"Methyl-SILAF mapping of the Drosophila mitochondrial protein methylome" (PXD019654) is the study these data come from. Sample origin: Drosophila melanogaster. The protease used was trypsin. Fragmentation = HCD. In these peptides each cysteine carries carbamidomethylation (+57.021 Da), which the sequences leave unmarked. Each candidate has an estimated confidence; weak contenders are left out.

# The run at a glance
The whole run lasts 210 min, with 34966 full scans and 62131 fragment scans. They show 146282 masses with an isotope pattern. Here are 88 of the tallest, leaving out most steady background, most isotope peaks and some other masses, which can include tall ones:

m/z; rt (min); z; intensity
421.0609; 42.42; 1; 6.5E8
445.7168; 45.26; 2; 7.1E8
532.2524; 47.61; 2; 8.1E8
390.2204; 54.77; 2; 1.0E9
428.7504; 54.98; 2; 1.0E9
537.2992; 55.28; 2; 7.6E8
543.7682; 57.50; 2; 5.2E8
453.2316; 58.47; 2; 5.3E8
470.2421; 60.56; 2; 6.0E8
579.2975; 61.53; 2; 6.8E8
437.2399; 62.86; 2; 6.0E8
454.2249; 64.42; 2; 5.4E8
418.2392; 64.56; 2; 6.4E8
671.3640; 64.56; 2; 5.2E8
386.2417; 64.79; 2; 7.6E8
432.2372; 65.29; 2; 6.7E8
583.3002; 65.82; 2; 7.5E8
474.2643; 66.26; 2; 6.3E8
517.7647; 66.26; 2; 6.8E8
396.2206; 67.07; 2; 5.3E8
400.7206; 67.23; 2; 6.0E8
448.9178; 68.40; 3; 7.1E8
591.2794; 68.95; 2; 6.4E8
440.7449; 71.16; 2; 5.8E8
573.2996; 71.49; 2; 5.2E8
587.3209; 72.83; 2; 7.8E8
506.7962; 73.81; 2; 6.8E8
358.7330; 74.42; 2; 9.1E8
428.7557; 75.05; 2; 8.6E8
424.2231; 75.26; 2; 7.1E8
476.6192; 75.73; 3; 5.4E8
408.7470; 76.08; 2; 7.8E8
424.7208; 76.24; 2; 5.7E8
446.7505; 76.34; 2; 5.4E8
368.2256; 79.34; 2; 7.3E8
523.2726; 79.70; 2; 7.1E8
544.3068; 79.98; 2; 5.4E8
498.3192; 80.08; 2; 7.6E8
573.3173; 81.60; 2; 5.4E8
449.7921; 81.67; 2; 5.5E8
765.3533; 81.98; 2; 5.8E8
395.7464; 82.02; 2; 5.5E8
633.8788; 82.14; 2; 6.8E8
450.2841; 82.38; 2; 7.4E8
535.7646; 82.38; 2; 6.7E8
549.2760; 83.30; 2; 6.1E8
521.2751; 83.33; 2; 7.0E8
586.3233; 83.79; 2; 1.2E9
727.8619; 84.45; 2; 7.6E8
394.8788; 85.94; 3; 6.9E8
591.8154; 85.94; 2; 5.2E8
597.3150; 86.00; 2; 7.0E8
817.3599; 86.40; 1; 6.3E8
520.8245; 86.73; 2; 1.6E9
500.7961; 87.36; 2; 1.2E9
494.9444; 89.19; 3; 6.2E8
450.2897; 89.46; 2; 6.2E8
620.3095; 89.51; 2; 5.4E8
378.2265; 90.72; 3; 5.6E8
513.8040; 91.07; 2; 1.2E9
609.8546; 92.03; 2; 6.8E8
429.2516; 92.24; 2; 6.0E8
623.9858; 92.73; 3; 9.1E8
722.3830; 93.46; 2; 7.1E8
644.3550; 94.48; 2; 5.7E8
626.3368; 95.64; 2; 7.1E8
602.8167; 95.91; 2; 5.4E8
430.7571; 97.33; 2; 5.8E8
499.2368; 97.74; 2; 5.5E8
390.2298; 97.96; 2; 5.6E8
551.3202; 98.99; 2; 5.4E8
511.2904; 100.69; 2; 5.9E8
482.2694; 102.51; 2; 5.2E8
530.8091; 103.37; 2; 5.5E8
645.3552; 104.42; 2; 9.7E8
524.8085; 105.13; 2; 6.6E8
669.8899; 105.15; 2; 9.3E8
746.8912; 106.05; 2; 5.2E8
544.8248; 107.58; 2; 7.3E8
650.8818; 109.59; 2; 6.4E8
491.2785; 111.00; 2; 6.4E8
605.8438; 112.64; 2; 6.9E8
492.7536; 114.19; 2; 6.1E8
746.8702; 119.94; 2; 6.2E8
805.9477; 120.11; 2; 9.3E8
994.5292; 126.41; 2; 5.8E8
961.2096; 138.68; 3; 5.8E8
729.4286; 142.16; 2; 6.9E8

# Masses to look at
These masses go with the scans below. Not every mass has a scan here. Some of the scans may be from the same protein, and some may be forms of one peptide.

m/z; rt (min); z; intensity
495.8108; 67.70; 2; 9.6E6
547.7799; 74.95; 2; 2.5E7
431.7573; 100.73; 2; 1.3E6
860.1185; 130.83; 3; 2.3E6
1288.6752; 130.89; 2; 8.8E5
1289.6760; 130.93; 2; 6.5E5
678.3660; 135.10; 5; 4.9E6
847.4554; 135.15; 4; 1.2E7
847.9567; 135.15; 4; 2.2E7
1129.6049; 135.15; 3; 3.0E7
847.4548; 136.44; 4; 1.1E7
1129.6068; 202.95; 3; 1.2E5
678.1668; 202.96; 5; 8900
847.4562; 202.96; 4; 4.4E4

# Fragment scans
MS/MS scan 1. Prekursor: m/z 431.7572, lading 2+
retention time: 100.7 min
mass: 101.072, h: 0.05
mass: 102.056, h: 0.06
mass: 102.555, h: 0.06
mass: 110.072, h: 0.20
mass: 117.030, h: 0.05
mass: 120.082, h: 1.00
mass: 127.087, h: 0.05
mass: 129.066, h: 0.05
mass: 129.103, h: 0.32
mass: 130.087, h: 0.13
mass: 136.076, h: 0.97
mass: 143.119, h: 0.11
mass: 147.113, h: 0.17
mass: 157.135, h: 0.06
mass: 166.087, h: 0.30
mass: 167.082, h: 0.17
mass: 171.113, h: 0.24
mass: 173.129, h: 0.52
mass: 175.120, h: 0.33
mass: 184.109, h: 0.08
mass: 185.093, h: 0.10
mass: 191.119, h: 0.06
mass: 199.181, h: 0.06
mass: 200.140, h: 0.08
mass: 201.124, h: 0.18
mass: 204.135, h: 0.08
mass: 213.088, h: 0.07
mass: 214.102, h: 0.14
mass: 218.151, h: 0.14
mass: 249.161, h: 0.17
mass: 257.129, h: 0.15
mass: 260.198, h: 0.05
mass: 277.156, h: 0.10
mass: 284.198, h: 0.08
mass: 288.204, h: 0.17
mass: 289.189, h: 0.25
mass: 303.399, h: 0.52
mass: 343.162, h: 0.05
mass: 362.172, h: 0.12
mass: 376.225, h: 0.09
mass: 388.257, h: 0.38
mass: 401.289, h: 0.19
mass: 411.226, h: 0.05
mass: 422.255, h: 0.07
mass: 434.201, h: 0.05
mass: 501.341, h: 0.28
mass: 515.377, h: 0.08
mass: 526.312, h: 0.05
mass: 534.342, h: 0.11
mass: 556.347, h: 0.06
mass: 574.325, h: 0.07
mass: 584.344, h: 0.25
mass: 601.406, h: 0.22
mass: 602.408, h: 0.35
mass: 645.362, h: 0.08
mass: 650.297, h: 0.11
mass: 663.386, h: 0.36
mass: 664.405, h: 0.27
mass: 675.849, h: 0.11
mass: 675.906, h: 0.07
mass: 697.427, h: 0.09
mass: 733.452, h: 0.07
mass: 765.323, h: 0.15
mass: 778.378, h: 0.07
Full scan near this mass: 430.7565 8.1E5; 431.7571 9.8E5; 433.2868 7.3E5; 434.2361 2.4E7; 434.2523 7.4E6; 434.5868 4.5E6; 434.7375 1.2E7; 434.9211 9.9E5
First choice: [Formyl]-GIYIVAAK [0.85]
Fragment annotation: 147.113: y1+ | 218.151: y2+ | 289.189: y3+ | 388.257: y4+ | 501.341: y5+ | 664.405: y6+ | 362.172: b3+ | 574.325: b5+ | 645.362: b6+ | 129.103: y1-H2O+ | 130.087: y1-NH3+ | 200.140: y2-H2O+ | 201.124: y2-NH3+ | 171.113: a2+ | 284.198: internal IVA | 376.225: internal YIV | 136.076: imm. Y

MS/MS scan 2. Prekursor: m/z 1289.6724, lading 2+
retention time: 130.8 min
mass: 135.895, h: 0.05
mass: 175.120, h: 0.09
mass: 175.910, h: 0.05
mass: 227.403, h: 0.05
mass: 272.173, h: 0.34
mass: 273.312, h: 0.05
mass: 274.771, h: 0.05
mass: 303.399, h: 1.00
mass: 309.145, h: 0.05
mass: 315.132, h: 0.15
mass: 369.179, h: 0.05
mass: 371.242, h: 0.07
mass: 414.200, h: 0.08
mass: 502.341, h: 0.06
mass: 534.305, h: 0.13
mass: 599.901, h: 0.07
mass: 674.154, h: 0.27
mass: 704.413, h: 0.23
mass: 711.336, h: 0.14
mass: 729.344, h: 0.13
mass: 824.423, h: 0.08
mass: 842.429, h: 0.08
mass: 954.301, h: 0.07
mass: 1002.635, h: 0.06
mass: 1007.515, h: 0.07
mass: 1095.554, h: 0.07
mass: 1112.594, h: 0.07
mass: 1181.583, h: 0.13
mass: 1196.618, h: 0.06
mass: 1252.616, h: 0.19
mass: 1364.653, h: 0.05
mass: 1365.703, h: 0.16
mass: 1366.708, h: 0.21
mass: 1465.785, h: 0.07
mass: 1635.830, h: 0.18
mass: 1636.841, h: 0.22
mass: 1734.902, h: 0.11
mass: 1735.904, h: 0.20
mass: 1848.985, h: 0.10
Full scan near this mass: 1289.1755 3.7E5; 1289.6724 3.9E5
First choice: GEQVDTVIVGNVIASSSTDGIYVPR at M+2 [0.90] / GEQVDTVIVGN[Deamidated]VIASSSTDGIYVPR at M+1 [0.05]
Fragment annotation under the best match: 175.120: y1+ | 272.173: y2+ | 371.242: y3+ | 534.305: y4+ | 704.413: y6+ | 1007.515: y9+ | 1181.583: y11+ | 1252.616: y12+ | 1365.703: y13+ | 1635.830: y16+ | 1734.902: y17+ | 315.132: b3+ | 414.200: b4+ | 729.344: b7+ | 842.429: b8+ | 711.336: b7-H2O+ | 824.423: b8-H2O+ | 1366.708: y13+ 13C | 1636.841: y16+ 13C | 1735.904: y17+ 13C

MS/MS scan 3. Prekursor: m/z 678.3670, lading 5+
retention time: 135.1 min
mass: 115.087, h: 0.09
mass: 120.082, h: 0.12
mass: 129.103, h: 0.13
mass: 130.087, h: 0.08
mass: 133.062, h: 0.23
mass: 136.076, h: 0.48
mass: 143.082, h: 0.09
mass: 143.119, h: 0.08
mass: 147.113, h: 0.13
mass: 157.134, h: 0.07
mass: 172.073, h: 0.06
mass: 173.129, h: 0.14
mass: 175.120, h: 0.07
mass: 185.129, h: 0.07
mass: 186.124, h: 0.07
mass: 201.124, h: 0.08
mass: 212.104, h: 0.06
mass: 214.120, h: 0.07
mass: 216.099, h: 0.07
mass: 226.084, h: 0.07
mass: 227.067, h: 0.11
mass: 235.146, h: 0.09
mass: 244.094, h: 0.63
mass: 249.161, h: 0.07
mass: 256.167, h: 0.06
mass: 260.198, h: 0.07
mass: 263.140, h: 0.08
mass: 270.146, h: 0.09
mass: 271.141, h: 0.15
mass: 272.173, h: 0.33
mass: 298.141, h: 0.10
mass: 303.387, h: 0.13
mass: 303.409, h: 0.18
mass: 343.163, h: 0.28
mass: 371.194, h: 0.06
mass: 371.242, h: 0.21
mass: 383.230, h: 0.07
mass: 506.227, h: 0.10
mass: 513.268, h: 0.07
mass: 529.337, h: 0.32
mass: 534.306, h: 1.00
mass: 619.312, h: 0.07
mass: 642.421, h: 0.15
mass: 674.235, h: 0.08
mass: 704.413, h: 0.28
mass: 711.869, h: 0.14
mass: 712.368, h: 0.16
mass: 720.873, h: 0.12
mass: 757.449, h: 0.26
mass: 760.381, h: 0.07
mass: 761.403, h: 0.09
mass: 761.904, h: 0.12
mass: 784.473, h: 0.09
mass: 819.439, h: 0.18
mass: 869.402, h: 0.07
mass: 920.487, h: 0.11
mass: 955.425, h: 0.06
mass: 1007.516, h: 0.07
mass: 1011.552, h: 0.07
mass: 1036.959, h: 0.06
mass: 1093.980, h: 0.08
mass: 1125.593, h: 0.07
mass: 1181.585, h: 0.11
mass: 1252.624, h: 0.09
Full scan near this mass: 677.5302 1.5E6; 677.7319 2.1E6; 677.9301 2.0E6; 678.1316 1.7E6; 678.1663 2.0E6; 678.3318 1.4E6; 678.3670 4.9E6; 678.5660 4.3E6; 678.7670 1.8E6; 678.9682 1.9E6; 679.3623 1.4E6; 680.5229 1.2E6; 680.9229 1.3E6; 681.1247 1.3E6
First choice: AALDAAGLKGEQVDTVIVGNVIASSSTDGIYVPR at M+1 [0.98]
Fragment annotation: 175.120: y1+ | 272.173: y2+ | 371.242: y3+ | 186.124: y3++ | 534.306: y4+ | 704.413: y6+ | 819.439: y7+ | 920.487: y8+ | 1007.516: y9+ | 1181.585: y11+ | 1252.624: y12+ | 143.082: b2+ | 256.167: b3+ | 371.194: b4+ | 513.268: b6+ | 1125.593: b12+ | 720.873: b15++ | 1011.552: b21++ | 711.869: b15-H2O++ | 761.403: b16-H2O++ | 115.087: a2+ | 157.134: internal AL-CO | 172.073: internal GN | 173.129: internal TV-CO | 185.129: internal AL | 201.124: internal TV | 214.120: internal NV | 235.146: internal YV-CO | 263.140: internal YV | 271.141: internal VGN | 343.163: internal QVD | 136.076: imm. Y | 712.368: b15-H2O++ 13C | 761.904: b16-H2O++ 13C

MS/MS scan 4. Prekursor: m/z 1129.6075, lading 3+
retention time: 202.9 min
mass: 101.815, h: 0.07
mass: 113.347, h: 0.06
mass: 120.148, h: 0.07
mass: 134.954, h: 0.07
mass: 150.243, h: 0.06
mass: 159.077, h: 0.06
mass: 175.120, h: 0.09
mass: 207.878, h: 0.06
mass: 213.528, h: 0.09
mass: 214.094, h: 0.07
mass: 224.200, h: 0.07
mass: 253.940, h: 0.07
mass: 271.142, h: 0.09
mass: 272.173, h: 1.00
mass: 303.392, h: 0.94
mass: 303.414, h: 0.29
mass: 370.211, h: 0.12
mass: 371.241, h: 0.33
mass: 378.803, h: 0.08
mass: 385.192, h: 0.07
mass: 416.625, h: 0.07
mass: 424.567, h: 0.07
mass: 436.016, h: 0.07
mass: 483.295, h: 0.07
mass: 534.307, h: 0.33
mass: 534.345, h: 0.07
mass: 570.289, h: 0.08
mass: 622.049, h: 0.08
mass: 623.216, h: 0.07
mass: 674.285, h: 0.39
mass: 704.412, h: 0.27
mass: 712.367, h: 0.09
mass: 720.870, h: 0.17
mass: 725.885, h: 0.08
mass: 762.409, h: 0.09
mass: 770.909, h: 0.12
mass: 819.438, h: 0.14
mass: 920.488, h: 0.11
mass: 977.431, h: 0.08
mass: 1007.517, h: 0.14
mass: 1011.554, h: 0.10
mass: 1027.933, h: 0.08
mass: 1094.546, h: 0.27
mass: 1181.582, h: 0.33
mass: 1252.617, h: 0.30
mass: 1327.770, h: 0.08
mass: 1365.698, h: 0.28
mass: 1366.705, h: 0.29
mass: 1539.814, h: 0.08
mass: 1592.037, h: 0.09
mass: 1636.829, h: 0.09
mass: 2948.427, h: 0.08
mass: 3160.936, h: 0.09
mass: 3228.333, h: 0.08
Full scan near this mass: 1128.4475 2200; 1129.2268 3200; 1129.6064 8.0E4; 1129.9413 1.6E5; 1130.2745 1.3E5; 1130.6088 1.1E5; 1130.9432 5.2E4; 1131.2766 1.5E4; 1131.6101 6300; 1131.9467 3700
First choice: AALDAAGLKGEQVDTVIVGNVIASSSTDGIYVPR [0.90]
Fragment annotation: 175.120: y1+ | 272.173: y2+ | 371.241: y3+ | 534.307: y4+ | 704.412: y6+ | 819.438: y7+ | 920.488: y8+ | 1007.517: y9+ | 1094.546: y10+ | 1181.582: y11+ | 1252.617: y12+ | 1365.698: y13+ | 570.289: b7+ | 720.870: b15++ | 1539.814: b16+ | 1011.554: b21++ | 712.367: b15-NH3++ | 159.077: internal AS | 271.142: internal VGN | 370.211: internal VGNV | 1366.705: y13+ 13C

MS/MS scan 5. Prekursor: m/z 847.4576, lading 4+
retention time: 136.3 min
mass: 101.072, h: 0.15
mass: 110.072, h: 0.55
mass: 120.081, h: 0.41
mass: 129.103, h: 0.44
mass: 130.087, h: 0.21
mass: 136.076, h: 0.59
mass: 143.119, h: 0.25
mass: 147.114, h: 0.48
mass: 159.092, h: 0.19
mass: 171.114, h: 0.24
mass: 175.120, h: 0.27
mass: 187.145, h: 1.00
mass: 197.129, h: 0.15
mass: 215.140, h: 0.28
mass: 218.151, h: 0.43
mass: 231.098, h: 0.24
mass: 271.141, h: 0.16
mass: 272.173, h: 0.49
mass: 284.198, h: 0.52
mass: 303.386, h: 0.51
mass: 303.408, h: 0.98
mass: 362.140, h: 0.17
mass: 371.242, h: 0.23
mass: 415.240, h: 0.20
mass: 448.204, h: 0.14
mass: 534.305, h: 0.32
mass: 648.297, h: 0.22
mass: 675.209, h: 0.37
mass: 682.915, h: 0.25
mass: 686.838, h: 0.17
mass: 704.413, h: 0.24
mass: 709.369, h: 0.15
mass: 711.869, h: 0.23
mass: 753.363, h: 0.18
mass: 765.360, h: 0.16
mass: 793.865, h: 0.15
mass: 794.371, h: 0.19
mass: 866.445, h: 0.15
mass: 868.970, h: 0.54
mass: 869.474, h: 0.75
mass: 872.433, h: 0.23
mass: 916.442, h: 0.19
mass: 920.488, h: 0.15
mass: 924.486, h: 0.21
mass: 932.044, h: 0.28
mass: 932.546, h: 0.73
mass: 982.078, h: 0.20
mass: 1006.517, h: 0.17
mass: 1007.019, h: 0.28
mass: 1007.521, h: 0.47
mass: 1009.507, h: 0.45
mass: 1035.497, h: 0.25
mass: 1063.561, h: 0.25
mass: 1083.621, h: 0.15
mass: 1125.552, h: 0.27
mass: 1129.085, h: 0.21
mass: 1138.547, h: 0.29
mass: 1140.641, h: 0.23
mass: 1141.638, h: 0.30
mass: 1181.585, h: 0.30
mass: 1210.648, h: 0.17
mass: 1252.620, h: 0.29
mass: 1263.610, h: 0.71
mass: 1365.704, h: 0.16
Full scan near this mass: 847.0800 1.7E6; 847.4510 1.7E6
The same neutral mass as scan 4, at another charge, but 67 min earlier. The peaks in common include that scan's y3+, y4+, y6+, y8+, y9+, y11+, y12+ and y13+.
First choice: AALDAAGLKGEQVDTVIVGNVIASSSTDGIYVPR [0.90]
Fragment annotation: 175.120: y1+ | 272.173: y2+ | 371.242: y3+ | 534.305: y4+ | 704.413: y6+ | 920.488: y8+ | 1007.521: y9+ | 1181.585: y11+ | 1252.620: y12+ | 1365.704: y13+ | 711.869: b15-H2O++ | 101.072: imm. Q | 136.076: imm. Y

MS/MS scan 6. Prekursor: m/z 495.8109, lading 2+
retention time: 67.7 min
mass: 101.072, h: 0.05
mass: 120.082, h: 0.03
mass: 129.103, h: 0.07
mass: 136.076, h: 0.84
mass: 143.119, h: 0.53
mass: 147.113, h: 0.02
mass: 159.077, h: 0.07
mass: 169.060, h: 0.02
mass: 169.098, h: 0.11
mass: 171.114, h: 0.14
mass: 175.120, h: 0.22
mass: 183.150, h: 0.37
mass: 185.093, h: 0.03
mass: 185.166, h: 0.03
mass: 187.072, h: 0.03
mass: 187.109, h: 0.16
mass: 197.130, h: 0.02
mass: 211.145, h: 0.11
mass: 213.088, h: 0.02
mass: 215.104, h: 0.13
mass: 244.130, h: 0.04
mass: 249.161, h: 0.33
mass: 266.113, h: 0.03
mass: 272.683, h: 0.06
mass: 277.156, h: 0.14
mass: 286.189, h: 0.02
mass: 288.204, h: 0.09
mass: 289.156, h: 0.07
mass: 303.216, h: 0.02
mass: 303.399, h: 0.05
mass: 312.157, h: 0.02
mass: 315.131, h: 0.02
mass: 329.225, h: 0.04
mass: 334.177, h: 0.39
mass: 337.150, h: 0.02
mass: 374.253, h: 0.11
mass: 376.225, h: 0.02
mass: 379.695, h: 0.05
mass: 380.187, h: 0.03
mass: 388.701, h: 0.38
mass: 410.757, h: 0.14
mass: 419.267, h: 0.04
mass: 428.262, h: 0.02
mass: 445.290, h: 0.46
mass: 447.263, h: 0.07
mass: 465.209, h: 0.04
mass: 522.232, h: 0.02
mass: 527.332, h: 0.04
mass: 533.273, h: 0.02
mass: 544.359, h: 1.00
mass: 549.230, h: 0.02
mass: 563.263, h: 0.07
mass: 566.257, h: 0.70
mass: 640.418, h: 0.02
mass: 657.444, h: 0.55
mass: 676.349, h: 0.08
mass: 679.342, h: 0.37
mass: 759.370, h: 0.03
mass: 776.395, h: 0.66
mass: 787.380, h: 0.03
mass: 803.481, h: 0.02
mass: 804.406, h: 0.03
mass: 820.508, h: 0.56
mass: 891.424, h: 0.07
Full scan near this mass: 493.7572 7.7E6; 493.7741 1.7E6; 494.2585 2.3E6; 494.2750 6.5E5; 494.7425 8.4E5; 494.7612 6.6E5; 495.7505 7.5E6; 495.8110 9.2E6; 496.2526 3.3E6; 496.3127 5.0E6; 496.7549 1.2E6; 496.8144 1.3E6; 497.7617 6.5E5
First choice: GIYIVAAKR [0.99]
Fragment annotation: 175.120: y1+ | 303.216: y2+ | 374.253: y3+ | 445.290: y4+ | 544.359: y5+ | 272.683: y5++ | 657.444: y6+ | 329.225: y6++ | 820.508: y7+ | 410.757: y7++ | 171.114: b2+ | 334.177: b3+ | 447.263: b4+ | 286.189: y2-NH3+ | 428.262: y4-NH3+ | 527.332: y5-NH3+ | 640.418: y6-NH3+ | 803.481: y7-NH3+ | 143.119: a2+ | 419.267: a4+ | 249.161: internal IY-CO | 277.156: internal IY | 376.225: internal YIV | 136.076: imm. Y

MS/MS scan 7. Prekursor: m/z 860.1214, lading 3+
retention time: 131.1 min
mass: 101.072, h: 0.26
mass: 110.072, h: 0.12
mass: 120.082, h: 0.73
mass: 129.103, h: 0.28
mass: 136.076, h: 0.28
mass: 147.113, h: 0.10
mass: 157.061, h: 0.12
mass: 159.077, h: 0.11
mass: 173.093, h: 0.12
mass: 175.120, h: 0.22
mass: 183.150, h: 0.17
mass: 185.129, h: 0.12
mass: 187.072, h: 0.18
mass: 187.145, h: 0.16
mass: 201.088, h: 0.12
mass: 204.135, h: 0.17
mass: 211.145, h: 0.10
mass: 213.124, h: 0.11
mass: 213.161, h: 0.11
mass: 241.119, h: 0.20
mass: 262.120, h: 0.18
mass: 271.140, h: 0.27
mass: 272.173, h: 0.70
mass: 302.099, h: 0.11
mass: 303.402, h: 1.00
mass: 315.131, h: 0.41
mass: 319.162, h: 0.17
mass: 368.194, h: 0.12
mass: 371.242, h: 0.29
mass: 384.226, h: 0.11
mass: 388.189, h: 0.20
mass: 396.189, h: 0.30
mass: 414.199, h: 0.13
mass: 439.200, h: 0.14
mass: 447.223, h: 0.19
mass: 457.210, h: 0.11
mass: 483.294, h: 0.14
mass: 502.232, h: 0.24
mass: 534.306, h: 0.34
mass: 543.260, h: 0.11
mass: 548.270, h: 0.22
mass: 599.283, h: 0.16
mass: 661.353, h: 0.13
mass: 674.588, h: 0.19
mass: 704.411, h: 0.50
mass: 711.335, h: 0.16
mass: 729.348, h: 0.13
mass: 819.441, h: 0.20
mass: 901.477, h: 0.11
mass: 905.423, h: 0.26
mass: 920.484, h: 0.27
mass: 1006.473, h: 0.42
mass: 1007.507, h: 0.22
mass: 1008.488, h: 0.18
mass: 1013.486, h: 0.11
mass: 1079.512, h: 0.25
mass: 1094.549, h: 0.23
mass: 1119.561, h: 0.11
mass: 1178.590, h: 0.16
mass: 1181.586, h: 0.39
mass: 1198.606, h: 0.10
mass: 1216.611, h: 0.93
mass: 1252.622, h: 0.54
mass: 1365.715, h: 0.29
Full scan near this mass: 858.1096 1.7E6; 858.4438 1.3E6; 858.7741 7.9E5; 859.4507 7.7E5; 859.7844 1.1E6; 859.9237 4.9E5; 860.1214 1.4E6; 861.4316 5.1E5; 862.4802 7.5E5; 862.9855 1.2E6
First choice: GEQVDTVIVGNVIASSSTDGIYVPR at M+2 [0.98]
Fragment annotation: 175.120: y1+ | 272.173: y2+ | 371.242: y3+ | 534.306: y4+ | 704.411: y6+ | 819.441: y7+ | 920.484: y8+ | 1094.549: y10+ | 1181.586: y11+ | 1252.622: y12+ | 1365.715: y13+ | 187.072: b2+ | 315.131: b3+ | 414.199: b4+ | 729.348: b7+ | 396.189: b4-H2O+ | 711.335: b7-H2O+ | 159.077: a2+ | 271.140: internal VGN | 384.226: internal IVGN | 101.072: imm. Q | 136.076: imm. Y

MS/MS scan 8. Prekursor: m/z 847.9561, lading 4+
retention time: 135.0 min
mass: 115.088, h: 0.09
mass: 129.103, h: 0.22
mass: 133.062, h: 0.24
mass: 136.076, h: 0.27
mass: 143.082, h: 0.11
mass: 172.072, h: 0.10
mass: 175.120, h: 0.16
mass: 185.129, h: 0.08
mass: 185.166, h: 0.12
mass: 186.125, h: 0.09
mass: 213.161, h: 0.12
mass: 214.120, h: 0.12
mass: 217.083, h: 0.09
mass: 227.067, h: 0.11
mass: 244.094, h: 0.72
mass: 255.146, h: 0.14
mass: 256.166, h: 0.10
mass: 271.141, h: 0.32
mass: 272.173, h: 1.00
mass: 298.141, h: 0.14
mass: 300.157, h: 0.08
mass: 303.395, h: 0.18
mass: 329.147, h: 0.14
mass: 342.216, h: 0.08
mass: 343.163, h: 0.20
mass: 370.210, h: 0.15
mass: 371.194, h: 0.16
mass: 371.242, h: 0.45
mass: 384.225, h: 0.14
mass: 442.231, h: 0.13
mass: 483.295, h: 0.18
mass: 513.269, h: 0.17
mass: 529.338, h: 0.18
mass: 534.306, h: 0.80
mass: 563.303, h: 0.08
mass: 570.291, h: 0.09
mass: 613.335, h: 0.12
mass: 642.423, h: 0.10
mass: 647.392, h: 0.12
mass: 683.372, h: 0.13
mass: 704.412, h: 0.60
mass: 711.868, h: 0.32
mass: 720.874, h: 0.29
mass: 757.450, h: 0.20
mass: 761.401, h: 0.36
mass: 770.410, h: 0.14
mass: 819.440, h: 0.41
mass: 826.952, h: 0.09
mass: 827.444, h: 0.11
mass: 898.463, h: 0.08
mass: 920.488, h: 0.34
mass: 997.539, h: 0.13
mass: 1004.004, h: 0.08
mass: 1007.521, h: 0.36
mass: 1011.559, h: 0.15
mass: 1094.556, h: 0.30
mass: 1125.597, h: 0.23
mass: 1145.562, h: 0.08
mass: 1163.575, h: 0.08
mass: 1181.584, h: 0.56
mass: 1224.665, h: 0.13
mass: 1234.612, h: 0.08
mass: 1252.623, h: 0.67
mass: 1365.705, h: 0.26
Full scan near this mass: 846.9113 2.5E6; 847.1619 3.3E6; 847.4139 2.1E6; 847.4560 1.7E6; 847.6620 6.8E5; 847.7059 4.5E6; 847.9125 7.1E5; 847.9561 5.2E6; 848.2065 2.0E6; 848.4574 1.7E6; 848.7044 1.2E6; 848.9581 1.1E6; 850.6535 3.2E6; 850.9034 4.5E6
First choice: AALDAAGLKGEQVDTVIVGNVIASSSTDGIYVPR at M+2 [0.98]
Fragment annotation: 175.120: y1+ | 272.173: y2+ | 371.242: y3+ | 186.125: y3++ | 534.306: y4+ | 647.392: y5+ | 704.412: y6+ | 819.440: y7+ | 920.488: y8+ | 1007.521: y9+ | 1094.556: y10+ | 1181.584: y11+ | 1252.623: y12+ | 1365.705: y13+ | 143.082: b2+ | 256.166: b3+ | 371.194: b4+ | 442.231: b5+ | 513.269: b6+ | 570.291: b7+ | 683.372: b8+ | 997.539: b11+ | 1125.597: b12+ | 563.303: b12++ | 1224.665: b13+ | 720.874: b15++ | 770.410: b16++ | 826.952: b17++ | 1011.559: b21++ | 255.146: y2-NH3+ | 1163.575: y11-H2O+ | 1234.612: y12-H2O+ | 711.868: b15-H2O++ | 761.401: b16-H2O++ | 115.088: a2+ | 172.072: internal GN | 185.129: internal AL | 185.166: internal VI-CO | 213.161: internal VI | 214.120: internal NV | 217.083: internal DT | 271.141: internal VGN | 300.157: internal ALD | 343.163: internal QVD | 370.210: internal VGNV | 384.225: internal IVGN | 136.076: imm. Y

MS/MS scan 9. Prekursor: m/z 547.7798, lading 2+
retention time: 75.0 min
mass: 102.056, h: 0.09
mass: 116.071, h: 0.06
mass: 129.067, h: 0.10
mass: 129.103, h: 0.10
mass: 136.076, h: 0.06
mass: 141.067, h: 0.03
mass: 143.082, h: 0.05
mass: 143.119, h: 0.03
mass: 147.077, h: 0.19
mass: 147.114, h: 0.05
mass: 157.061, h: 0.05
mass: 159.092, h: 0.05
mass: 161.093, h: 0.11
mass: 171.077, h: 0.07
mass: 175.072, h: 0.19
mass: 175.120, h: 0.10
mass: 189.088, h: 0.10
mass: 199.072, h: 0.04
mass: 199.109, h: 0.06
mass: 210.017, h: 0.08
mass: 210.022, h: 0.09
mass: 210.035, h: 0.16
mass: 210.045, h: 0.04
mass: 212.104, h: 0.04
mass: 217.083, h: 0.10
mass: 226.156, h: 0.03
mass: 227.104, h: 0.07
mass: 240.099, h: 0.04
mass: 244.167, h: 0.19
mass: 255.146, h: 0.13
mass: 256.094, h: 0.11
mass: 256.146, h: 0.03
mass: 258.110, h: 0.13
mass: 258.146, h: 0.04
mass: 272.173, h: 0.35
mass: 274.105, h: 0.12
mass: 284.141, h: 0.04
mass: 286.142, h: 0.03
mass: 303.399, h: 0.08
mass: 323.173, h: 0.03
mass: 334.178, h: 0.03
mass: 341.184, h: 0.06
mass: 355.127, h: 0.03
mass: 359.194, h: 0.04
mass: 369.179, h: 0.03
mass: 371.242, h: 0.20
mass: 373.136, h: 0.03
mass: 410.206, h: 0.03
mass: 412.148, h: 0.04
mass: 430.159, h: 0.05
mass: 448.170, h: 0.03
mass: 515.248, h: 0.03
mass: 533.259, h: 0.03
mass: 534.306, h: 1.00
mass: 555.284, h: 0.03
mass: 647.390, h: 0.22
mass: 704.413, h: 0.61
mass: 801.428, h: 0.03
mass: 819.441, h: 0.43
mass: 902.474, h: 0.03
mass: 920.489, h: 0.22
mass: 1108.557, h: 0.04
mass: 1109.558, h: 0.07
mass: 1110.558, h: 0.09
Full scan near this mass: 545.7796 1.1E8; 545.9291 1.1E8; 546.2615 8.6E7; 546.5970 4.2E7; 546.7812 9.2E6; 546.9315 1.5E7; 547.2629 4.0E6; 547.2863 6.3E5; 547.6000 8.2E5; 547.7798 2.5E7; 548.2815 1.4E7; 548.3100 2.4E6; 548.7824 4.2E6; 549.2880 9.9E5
Compared with scan 4, this peptide measures about 2292.26 Da lighter. Recurring here: that scan's y1+, y2+, y3+, y4+, y6+, y7+ and y8+.
First choice: SSTDGIYVPR [0.99]
Fragment annotation: 175.120: y1+ | 272.173: y2+ | 371.242: y3+ | 534.306: y4+ | 647.390: y5+ | 704.413: y6+ | 819.441: y7+ | 920.489: y8+ | 175.072: b2+ | 448.170: b5+ | 255.146: y2-NH3+ | 801.428: y7-H2O+ | 902.474: y8-H2O+ | 157.061: b2-H2O+ | 258.110: b3-H2O+ | 373.136: b4-H2O+ | 430.159: b5-H2O+ | 147.077: a2+ | 161.093: internal ST-CO | 171.077: internal ST-H2O | 189.088: internal ST | 199.072: internal TD-H2O | 217.083: internal TD | 256.094: internal TDG-H2O | 274.105: internal TDG | 286.142: internal DGI | 334.178: internal GIY | 136.076: imm. Y

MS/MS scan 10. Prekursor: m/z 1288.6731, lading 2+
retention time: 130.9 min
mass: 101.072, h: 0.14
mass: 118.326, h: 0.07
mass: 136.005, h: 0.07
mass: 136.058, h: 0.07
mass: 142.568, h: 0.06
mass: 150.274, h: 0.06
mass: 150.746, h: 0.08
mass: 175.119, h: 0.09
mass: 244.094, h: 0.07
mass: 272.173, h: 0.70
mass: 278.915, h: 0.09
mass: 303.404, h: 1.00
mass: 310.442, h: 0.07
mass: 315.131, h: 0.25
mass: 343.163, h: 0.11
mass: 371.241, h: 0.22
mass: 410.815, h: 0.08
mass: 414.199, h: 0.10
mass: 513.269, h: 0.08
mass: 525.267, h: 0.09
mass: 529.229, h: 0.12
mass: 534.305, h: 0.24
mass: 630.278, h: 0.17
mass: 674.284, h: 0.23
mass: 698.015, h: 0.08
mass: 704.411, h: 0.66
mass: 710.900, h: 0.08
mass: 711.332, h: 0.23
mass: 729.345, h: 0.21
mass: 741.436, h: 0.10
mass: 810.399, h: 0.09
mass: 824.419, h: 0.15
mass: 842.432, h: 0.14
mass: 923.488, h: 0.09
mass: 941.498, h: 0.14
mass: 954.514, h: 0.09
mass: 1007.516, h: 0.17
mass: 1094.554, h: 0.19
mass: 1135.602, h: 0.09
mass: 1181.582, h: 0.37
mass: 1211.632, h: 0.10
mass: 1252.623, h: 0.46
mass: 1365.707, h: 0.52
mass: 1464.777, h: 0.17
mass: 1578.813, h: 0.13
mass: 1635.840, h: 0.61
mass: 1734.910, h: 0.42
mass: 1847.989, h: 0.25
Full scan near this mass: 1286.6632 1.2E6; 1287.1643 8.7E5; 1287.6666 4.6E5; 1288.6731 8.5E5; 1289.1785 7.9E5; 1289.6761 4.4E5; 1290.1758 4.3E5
Compared with scan 4, the neutral mass is about 810.47 Da lighter. The peaks in common include that scan's y3+, y4+, y6+, y9+, y10+, y11+, y12+ and y13+. Moved by the same mass: that scan's b16+ to 729.345 (b7+ here).
First choice: GEQVDTVIVGNVIASSSTDGIYVPR [0.99]
Fragment annotation: 175.119: y1+ | 272.173: y2+ | 371.241: y3+ | 534.305: y4+ | 704.411: y6+ | 1007.516: y9+ | 1094.554: y10+ | 1181.582: y11+ | 1252.623: y12+ | 1365.707: y13+ | 1464.777: y14+ | 1578.813: y15+ | 1635.840: y16+ | 1734.910: y17+ | 1847.989: y18+ | 315.131: b3+ | 414.199: b4+ | 529.229: b5+ | 630.278: b6+ | 729.345: b7+ | 842.432: b8+ | 941.498: b9+ | 1211.632: b12+ | 711.332: b7-H2O+ | 824.419: b8-H2O+ | 923.488: b9-H2O+ | 343.163: internal QVD | 101.072: imm. Q

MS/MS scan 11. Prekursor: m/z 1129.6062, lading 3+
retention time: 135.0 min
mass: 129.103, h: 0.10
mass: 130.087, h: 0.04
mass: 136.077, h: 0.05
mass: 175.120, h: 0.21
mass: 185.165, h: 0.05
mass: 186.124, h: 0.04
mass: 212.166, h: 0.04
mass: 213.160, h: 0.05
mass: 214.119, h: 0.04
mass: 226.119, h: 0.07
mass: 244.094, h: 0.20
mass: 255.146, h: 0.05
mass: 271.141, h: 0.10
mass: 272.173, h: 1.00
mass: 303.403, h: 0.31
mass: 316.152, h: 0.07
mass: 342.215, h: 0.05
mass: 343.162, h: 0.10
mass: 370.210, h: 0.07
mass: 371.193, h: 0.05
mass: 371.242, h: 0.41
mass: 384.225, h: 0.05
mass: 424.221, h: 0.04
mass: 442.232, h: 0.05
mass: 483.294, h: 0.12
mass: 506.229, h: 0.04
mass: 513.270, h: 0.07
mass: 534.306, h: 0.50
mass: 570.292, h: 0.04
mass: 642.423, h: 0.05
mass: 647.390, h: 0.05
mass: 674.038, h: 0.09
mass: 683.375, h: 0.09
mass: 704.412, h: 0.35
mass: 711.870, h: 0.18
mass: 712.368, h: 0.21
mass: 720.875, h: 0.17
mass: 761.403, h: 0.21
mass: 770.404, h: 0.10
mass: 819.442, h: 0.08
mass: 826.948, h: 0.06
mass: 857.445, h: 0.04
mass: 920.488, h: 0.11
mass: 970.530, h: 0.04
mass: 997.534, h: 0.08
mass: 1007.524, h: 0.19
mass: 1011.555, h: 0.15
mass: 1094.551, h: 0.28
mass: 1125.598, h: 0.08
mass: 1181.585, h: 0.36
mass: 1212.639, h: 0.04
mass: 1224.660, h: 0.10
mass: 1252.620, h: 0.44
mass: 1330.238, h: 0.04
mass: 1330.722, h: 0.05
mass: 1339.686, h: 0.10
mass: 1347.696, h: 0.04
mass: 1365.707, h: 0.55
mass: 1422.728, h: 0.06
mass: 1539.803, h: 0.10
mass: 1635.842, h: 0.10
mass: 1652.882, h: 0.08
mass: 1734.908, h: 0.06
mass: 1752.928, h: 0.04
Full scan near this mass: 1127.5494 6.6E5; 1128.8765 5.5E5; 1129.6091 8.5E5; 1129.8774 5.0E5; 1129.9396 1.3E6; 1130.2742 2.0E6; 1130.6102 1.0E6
The same precursor as scan 4, but 68 min earlier. Shared peaks include that scan's y6+, y7+, y8+, y9+, y10+, y11+, y12+ and y13+.
First choice: AALDAAGLKGEQVDTVIVGNVIASSSTDGIYVPR [0.99]
Fragment annotation: 175.120: y1+ | 272.173: y2+ | 371.242: y3+ | 186.124: y3++ | 534.306: y4+ | 647.390: y5+ | 704.412: y6+ | 819.442: y7+ | 920.488: y8+ | 1007.524: y9+ | 1094.551: y10+ | 1181.585: y11+ | 1252.620: y12+ | 1365.707: y13+ | 1635.842: y16+ | 1734.908: y17+ | 371.193: b4+ | 442.232: b5+ | 513.270: b6+ | 570.292: b7+ | 683.375: b8+ | 997.534: b11+ | 1125.598: b12+ | 1224.660: b13+ | 1339.686: b14+ | 720.875: b15++ | 1539.803: b16+ | 770.404: b16++ | 1652.882: b17+ | 826.948: b17++ | 1011.555: b21++ | 255.146: y2-NH3+ | 1347.696: y13-H2O+ | 424.221: b5-H2O+ | 1422.728: b15-H2O+ | 711.870: b15-H2O++ | 761.403: b16-H2O++ | 185.165: internal VI-CO | 213.160: internal VI | 214.119: internal NV | 271.141: internal VGN | 316.152: internal VDT | 343.162: internal QVD | 370.210: internal VGNV | 384.225: internal IVGN | 136.077: imm. Y | 712.368: b15-H2O++ 13C

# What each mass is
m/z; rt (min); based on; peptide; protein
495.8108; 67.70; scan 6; GIYIVAAKR; Acaa
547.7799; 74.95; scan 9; SSTDGIYVPR; Acaa
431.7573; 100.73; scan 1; [Formyl]-GIYIVAAK; Acaa
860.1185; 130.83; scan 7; GEQVDTVIVGNVIASSSTDGIYVPR at M+2; Acaa
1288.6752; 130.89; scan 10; GEQVDTVIVGNVIASSSTDGIYVPR; Acaa
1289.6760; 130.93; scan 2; GEQVDTVIVGNVIASSSTDGIYVPR at M+2; Acaa
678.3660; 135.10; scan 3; AALDAAGLKGEQVDTVIVGNVIASSSTDGIYVPR at M+1; Acaa
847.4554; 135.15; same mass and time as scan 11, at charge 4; AALDAAGLKGEQVDTVIVGNVIASSSTDGIYVPR; Acaa
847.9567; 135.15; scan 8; AALDAAGLKGEQVDTVIVGNVIASSSTDGIYVPR at M+2; Acaa
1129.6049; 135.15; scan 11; AALDAAGLKGEQVDTVIVGNVIASSSTDGIYVPR; Acaa
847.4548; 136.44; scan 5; AALDAAGLKGEQVDTVIVGNVIASSSTDGIYVPR; Acaa
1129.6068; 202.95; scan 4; AALDAAGLKGEQVDTVIVGNVIASSSTDGIYVPR; Acaa
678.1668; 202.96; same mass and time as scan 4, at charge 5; AALDAAGLKGEQVDTVIVGNVIASSSTDGIYVPR; Acaa
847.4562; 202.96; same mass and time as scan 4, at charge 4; AALDAAGLKGEQVDTVIVGNVIASSSTDGIYVPR; Acaa

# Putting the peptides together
- Scans 1, 2, 3, 4, 5, 6, 7, 8, 9, 10 and 11: 5 peptides of HL08109p (Acaa, Q9VL70). These scans cover residues 7-15 and 40-73 of its 398 residues.